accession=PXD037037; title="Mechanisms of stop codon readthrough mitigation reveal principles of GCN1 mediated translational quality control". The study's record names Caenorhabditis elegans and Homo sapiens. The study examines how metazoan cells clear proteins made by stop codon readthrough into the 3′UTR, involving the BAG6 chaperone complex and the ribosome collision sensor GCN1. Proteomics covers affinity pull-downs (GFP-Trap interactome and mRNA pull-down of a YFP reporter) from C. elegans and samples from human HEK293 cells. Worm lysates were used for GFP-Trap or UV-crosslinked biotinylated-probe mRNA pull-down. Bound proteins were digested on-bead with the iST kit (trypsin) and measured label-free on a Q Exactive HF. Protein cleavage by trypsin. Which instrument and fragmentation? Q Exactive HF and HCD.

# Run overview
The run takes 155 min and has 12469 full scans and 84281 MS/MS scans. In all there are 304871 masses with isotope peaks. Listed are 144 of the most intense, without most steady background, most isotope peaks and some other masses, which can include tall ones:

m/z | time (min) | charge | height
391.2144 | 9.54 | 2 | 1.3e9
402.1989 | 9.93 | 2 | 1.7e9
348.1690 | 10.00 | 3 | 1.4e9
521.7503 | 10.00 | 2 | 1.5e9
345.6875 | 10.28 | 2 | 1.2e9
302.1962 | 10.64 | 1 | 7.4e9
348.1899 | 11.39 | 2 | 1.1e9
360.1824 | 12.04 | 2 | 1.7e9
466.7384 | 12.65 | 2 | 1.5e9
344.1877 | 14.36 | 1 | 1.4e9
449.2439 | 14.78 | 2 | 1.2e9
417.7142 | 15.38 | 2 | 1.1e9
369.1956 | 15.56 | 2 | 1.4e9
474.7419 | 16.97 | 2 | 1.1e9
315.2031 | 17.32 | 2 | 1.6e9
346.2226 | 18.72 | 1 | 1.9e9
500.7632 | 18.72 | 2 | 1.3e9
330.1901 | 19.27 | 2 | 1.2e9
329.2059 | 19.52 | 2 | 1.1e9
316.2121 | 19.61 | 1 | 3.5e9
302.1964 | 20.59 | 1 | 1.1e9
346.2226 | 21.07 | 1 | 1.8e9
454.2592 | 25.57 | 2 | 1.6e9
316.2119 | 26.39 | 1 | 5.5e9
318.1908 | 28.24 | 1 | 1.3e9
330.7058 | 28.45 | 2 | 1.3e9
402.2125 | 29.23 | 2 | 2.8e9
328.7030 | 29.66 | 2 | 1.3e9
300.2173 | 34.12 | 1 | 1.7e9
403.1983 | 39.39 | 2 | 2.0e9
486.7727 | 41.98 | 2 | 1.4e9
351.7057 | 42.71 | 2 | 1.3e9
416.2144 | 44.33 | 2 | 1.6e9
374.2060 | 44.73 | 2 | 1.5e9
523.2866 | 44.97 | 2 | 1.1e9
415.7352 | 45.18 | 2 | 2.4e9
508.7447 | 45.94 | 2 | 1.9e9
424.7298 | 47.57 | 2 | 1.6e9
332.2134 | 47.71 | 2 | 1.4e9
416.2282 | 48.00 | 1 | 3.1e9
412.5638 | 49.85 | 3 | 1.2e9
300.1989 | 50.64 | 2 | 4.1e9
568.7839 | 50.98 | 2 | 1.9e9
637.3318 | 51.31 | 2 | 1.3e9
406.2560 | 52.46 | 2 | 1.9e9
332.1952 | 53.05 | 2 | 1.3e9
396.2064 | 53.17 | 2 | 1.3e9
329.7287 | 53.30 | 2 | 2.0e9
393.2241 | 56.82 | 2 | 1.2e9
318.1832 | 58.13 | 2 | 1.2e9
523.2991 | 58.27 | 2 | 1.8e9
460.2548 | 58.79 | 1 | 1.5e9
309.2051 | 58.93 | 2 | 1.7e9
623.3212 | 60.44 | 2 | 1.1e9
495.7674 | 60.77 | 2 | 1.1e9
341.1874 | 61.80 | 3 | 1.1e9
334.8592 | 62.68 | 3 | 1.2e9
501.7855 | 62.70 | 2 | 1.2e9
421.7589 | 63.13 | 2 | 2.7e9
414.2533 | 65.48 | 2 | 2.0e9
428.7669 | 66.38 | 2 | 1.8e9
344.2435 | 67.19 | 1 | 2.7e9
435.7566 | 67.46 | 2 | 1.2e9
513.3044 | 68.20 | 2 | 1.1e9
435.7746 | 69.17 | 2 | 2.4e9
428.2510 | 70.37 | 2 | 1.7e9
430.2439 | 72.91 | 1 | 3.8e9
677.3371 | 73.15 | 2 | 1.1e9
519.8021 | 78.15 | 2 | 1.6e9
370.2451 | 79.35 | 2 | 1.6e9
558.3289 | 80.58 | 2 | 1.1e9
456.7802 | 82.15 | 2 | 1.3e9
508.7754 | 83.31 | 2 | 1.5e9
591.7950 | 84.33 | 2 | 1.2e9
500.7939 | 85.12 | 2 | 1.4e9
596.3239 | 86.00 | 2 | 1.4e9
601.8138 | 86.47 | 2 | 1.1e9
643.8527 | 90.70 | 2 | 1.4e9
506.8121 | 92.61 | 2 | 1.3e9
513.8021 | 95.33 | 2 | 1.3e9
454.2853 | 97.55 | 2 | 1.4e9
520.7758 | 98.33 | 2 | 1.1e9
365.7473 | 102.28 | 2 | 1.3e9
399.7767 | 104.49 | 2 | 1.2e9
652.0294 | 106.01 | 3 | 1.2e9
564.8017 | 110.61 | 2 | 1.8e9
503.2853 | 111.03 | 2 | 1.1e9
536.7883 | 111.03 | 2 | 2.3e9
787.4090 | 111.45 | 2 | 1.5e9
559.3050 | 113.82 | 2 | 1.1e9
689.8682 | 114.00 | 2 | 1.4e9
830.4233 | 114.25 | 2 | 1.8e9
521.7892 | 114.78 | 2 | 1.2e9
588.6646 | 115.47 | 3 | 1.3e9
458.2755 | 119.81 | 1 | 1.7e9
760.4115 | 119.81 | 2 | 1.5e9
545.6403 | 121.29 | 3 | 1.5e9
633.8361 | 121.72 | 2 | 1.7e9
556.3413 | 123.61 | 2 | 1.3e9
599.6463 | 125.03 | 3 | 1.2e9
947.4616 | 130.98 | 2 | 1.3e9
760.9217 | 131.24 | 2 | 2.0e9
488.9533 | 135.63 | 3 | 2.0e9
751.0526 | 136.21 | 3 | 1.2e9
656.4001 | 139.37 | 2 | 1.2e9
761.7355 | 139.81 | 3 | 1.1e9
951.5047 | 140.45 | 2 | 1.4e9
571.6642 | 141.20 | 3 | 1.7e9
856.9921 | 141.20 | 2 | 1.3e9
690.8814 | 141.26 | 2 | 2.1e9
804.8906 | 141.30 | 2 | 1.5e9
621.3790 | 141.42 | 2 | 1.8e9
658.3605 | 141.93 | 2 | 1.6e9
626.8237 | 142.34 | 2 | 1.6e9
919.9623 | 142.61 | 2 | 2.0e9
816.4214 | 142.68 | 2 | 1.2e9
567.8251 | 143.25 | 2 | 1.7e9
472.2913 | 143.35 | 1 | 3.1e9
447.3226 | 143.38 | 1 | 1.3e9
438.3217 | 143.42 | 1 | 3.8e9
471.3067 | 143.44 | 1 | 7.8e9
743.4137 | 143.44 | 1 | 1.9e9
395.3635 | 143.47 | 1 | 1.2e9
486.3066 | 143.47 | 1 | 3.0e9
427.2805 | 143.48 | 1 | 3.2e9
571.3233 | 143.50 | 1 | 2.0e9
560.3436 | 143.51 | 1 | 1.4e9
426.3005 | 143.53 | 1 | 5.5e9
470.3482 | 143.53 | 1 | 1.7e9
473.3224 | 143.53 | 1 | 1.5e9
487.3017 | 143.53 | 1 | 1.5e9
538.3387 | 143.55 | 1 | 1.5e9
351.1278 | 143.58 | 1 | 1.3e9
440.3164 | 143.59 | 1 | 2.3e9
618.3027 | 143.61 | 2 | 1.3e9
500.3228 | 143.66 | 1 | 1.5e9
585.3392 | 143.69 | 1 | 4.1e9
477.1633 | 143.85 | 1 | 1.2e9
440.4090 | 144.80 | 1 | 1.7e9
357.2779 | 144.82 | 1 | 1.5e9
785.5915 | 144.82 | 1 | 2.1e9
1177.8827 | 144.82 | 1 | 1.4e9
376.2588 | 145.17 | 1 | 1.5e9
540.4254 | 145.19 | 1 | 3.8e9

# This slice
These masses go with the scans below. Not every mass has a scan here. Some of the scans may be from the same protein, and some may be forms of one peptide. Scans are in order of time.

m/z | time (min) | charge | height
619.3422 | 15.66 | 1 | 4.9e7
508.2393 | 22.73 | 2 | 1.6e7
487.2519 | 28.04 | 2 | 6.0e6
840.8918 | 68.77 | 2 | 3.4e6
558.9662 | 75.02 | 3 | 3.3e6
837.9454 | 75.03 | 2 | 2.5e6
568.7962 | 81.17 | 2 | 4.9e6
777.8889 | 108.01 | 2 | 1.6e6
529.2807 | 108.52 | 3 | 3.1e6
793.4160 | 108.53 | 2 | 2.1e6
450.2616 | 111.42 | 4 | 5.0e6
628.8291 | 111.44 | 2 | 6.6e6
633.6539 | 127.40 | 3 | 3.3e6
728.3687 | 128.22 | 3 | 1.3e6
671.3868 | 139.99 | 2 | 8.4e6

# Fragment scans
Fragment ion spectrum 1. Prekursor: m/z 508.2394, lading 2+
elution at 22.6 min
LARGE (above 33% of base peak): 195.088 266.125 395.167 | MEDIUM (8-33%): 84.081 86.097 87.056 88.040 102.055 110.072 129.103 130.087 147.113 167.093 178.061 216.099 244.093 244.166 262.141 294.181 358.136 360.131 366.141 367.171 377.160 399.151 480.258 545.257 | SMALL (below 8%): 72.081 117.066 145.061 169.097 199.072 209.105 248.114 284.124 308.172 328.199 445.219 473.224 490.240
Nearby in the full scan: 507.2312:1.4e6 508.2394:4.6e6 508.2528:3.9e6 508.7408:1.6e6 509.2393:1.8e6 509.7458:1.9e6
Peptide: NENLPADDK (confidence 0.99)
Annotated peaks: {"147.11": "y1+", "262.14": "y2+", "545.26": "y5+", "244.09": "b2+", "358.14": "b3+", "129.10": "y1-H2O+", "130.09": "y1-NH3+", "87.06": "a1+", "216.10": "a2+", "284.12": "int PAD", "399.15": "int PADD", "84.08": "K-NH3 immonium", "86.10": "L/I immonium", "88.04": "D immonium", "102.06": "E immonium"}

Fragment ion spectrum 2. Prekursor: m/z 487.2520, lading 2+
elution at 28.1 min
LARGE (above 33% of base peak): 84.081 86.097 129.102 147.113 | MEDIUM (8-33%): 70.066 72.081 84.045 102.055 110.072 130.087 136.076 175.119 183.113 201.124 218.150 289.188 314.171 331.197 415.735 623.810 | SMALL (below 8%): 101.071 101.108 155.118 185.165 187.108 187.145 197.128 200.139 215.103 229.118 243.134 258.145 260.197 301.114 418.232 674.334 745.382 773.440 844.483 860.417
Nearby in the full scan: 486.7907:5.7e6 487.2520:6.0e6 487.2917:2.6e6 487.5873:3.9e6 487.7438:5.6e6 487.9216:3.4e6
Peptide: LN[Deamidated]NANDAIK (confidence 0.99)
Annotated peaks: {"147.11": "y1+", "260.20": "y2+", "745.38": "y7+", "860.42": "y8+", "229.12": "b2+", "129.10": "y1-H2O+", "130.09": "y1-NH3+", "201.12": "a2+", "301.11": "int N[Deamidated]NA", "84.08": "K-NH3 immonium", "86.10": "L/I immonium", "101.11": "K immonium"}

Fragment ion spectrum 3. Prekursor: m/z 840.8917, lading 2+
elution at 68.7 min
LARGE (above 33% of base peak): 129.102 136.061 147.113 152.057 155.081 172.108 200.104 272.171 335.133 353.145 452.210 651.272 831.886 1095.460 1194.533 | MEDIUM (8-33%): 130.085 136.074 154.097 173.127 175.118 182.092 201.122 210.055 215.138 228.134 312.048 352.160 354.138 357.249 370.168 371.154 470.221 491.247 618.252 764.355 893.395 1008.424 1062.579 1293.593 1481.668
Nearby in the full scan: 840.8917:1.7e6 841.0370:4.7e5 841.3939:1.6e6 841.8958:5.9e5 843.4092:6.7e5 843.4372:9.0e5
Peptide: QASTVVSDELC[Carbamidomethyl]NTEK (confidence 0.99)
Annotated peaks: {"147.11": "y1+", "491.25": "y4+", "651.27": "y5+", "764.36": "y6+", "893.40": "y7+", "1008.42": "y8+", "1095.46": "y9+", "1194.53": "y10+", "1293.59": "y11+", "1481.67": "y13+", "200.10": "b2+", "129.10": "y1-H2O+", "130.09": "y1-NH3+", "182.09": "b2-H2O+", "370.17": "b4-H2O+", "371.15": "b4-NH3+", "470.22": "b5-NH3+", "172.11": "a2+", "831.89": "precursor-H2O++", "173.13": "int TV-CO", "201.12": "int TV"}

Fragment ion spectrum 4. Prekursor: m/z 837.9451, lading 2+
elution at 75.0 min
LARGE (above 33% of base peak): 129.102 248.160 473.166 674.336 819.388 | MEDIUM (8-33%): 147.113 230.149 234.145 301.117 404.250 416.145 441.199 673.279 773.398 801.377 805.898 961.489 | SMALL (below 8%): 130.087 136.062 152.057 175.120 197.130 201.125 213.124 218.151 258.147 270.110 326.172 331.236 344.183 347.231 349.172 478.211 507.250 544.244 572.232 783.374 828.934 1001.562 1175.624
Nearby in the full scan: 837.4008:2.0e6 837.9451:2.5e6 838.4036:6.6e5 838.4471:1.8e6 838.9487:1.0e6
Peptide: KLEETLSTVPVEDSK (confidence 0.99)
Annotated peaks: {"147.11": "y1+", "234.15": "y2+", "349.17": "y3+", "478.21": "y4+", "674.34": "y6+", "773.40": "y7+", "961.49": "y9+", "1175.62": "y11+", "1001.56": "b9+", "129.10": "y1-H2O+", "130.09": "y1-NH3+", "828.93": "precursor-H2O++", "326.17": "int PVE", "344.18": "int ETL", "441.20": "int PVED"}

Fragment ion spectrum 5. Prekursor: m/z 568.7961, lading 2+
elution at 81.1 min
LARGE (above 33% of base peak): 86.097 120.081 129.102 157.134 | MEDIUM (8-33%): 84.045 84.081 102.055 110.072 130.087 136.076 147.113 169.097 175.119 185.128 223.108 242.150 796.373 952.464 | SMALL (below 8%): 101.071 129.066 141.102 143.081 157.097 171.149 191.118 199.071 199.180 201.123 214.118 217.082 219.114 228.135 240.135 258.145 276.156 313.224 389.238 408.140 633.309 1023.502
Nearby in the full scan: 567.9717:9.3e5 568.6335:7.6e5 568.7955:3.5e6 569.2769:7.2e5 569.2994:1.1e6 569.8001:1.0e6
Peptide: LAGVYDELEK (confidence 0.99)
Annotated peaks: {"147.11": "y1+", "276.16": "y2+", "389.24": "y3+", "633.31": "y5+", "796.37": "y6+", "952.46": "y8+", "1023.50": "y9+", "185.13": "b2+", "242.15": "b3+", "129.10": "y1-H2O+", "130.09": "y1-NH3+", "258.15": "y2-H2O+", "157.13": "a2+", "101.07": "int AG-CO", "129.07": "int AG", "157.10": "int GV", "228.14": "int AGV", "408.14": "int YDE", "84.05": "E-H2O immonium", "84.08": "K-NH3 immonium", "86.10": "L/I immonium", "102.06": "E immonium", "136.08": "Y immonium"}

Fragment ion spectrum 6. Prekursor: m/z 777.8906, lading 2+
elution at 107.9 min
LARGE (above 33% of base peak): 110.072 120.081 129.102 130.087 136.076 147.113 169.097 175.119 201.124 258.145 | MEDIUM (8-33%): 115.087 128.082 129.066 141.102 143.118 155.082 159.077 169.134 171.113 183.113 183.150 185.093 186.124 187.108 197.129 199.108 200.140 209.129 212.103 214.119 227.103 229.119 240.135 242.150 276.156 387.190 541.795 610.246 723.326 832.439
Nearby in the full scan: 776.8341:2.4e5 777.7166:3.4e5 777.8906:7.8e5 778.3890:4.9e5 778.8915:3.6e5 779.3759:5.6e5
Peptide: DIDEHLLNSIEEK (confidence 0.99)
Annotated peaks: {"147.11": "y1+", "276.16": "y2+", "832.44": "y7+", "541.80": "y9++", "229.12": "b2+", "610.25": "b5+", "723.33": "b6+", "129.10": "y1-H2O+", "130.09": "y1-NH3+", "258.15": "y2-H2O+", "387.19": "y3-H2O+", "201.12": "a2+", "110.07": "H immonium"}

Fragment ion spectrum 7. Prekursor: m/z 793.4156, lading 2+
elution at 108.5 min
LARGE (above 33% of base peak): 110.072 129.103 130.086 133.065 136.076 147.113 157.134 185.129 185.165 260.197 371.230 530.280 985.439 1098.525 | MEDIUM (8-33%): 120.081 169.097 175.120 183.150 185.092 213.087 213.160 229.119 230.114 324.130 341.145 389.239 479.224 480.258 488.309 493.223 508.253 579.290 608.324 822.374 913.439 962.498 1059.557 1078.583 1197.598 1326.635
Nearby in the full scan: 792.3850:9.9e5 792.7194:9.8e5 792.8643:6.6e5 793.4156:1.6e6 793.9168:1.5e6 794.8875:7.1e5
Peptide: ALADHAENYLVELK (confidence 0.99)
Annotated peaks: {"147.11": "y1+", "260.20": "y2+", "389.24": "y3+", "488.31": "y4+", "1078.58": "y9+", "608.32": "y10++", "185.13": "b2+", "508.25": "b5+", "579.29": "b6+", "822.37": "b8+", "985.44": "b9+", "493.22": "b9++", "1098.53": "b10+", "1197.60": "b11+", "1326.64": "b12+", "129.10": "y1-H2O+", "130.09": "y1-NH3+", "371.23": "y3-H2O+", "157.13": "a2+", "480.26": "a5+", "185.17": "int LV-CO", "213.16": "int LV", "229.12": "int VE", "324.13": "int ADH", "110.07": "H immonium", "136.08": "Y immonium"}

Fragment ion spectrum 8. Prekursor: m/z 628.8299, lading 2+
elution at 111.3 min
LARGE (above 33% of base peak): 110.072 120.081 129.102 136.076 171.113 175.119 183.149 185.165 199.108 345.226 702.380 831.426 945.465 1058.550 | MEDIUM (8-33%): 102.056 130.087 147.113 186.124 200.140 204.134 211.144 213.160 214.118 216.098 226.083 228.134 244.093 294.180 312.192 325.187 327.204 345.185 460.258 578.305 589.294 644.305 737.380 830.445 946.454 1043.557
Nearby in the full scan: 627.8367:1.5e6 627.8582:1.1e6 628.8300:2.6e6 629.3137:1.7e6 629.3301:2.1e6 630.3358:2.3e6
Peptide: TPLNEIEDAVR (confidence 0.99)
Annotated peaks: {"175.12": "y1+", "345.23": "y3+", "589.29": "y5+", "702.38": "y6+", "831.43": "y7+", "945.47": "y8+", "1058.55": "y9+", "578.31": "y10++", "199.11": "b2+", "312.19": "b3+", "294.18": "b3-H2O+", "171.11": "a2+", "183.15": "int PL-CO", "200.14": "int LN-CO", "211.14": "int PL", "216.10": "int NE-CO", "226.08": "int NE-H2O", "228.13": "int LN", "244.09": "int NE", "325.19": "int PLN", "102.06": "E immonium"}

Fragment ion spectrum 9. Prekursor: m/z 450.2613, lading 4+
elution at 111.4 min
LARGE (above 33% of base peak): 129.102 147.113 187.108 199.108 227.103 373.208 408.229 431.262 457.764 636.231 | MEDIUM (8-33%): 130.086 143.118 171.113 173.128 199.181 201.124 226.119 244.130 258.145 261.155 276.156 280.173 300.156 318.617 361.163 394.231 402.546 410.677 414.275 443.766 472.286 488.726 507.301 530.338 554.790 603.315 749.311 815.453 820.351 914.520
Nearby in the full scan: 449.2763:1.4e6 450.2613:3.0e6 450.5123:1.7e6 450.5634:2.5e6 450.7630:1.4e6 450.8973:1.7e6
Peptide: VTLNHLHVVLEGIPEK (confidence 0.90)
Annotated peaks: {"147.11": "y1+", "276.16": "y2+", "373.21": "y3+", "187.11": "y3++", "201.12": "b2+", "815.45": "b7+", "408.23": "b7++", "914.52": "b8+", "457.76": "b8++", "507.30": "b9++", "129.10": "y1-H2O+", "130.09": "y1-NH3+", "258.15": "y2-H2O+", "173.13": "a2+", "143.12": "int GI-CO", "171.11": "int GI", "199.11": "int PE-CO", "227.10": "int PE", "300.16": "int LEG"}

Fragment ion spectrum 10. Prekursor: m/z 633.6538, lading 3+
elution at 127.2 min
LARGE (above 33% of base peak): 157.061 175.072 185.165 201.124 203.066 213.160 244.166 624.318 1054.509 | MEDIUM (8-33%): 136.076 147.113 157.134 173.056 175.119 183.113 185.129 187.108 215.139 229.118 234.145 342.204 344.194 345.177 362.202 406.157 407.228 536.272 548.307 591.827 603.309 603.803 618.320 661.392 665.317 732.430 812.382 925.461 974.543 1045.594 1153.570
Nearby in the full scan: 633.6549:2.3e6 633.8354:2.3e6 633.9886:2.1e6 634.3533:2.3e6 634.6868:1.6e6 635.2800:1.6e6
Peptide: SDSDLAQHALEALSVQSK (confidence 0.99)
Annotated peaks: {"147.11": "y1+", "234.15": "y2+", "362.20": "y3+", "548.31": "y5+", "661.39": "y6+", "732.43": "y7+", "974.54": "y9+", "1045.59": "y10+", "591.83": "y11++", "203.07": "b2+", "344.19": "y3-H2O+", "345.18": "y3-NH3+", "175.07": "a2+"}
Likely interfering peptide: LVELFEEYPK, 2+, precursor 633.84. Ions: b2+ 213.16, y2+ 244.17, b3+ 342.20, y3+ 407.23, y4+ 536.27, y5+ 665.32, y6+ 812.38, y8+ 1054.51

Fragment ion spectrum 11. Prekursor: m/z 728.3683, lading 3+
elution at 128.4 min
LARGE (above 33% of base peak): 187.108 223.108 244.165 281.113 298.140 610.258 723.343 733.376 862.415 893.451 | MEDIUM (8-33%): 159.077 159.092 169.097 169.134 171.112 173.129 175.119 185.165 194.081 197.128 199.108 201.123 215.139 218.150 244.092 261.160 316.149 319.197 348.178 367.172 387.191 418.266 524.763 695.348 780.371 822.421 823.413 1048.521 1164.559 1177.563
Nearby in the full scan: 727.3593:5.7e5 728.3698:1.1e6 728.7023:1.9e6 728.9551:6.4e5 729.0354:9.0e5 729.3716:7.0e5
Peptide: SAAHDQIVALEK[Carboxymethyl]EAEDVTAK (confidence 0.75); or none of these (confidence 0.25)
Annotated peaks: {"218.15": "y2+", "319.20": "y3+", "418.27": "y4+", "733.38": "y7+", "862.42": "y8+", "1048.52": "y9+", "524.76": "y9++", "1177.56": "y10+", "159.08": "b2+", "367.17": "b4+", "610.26": "b6+", "723.34": "b7+", "822.42": "b8+", "893.45": "b9+", "201.12": "y2-NH3+", "695.35": "a7+", "171.11": "int VA", "244.09": "int DQ", "298.14": "int EK[Carboxymethyl]-H2O", "316.15": "int EK[Carboxymethyl]", "387.19": "int K[Carboxymethyl]EA"}

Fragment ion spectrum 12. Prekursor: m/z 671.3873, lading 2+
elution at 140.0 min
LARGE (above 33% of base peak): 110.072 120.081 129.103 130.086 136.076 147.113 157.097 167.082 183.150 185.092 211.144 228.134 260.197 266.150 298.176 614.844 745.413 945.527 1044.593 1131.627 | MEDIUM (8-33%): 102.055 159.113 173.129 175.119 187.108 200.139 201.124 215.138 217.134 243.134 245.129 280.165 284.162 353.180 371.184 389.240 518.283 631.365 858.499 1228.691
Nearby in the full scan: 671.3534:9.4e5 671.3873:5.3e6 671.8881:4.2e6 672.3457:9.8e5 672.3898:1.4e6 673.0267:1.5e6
Peptide: LPSVSINLEELK (confidence 0.99)
Annotated peaks: {"147.11": "y1+", "260.20": "y2+", "389.24": "y3+", "518.28": "y4+", "631.37": "y5+", "745.41": "y6+", "858.50": "y7+", "945.53": "y8+", "1044.59": "y9+", "1131.63": "y10+", "1228.69": "y11+", "614.84": "y11++", "211.14": "b2+", "298.18": "b3+", "129.10": "y1-H2O+", "130.09": "y1-NH3+", "280.17": "b3-H2O+", "183.15": "a2+", "157.10": "int PS-CO", "159.11": "int SV-CO", "167.08": "int PS-H2O", "173.13": "int SI-CO", "185.09": "int PS", "187.11": "int SV", "200.14": "int IN-CO", "201.12": "int SI", "215.14": "int LE-CO", "228.13": "int IN", "243.13": "int LE", "266.15": "int PSV-H2O", "284.16": "int PSV", "102.06": "E immonium"}

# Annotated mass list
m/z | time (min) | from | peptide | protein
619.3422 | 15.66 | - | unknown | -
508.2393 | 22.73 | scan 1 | NENLPADDK | anc-1
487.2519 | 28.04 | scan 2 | LN[Deamidated]NANDAIK | anc-1
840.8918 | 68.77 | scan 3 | QASTVVSDELC[Carbamidomethyl]NTEK | anc-1
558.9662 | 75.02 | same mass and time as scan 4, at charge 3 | KLEETLSTVPVEDSK | anc-1
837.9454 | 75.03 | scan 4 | KLEETLSTVPVEDSK | anc-1
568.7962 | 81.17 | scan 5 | LAGVYDELEK | anc-1
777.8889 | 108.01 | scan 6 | DIDEHLLNSIEEK | anc-1
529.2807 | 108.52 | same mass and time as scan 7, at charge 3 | ALADHAENYLVELK | anc-1
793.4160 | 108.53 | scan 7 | ALADHAENYLVELK | anc-1
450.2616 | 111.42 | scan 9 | VTLNHLHVVLEGIPEK | anc-1
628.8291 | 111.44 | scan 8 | TPLNEIEDAVR | anc-1
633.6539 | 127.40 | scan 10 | SDSDLAQHALEALSVQSK | anc-1
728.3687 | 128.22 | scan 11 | SAAHDQIVALEK[Carboxymethyl]EAEDVTAK (uncertain) | anc-1, if the peptide is right
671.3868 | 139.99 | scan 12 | LPSVSINLEELK | anc-1

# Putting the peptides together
- Scans 1, 2, 3, 4, 5, 6, 7, 8, 9, 10 and 12: 11 peptides of Nuclear anchorage protein 1 (anc-1, Q9N4M4). These scans cover residues 1773-1788, 1993-2018, 2579-2623, 2637-2650, 2700-2709, 2769-2781, 3058-3066 and 3097-3105 of its 8545 residues. Scan 11 may belong here too.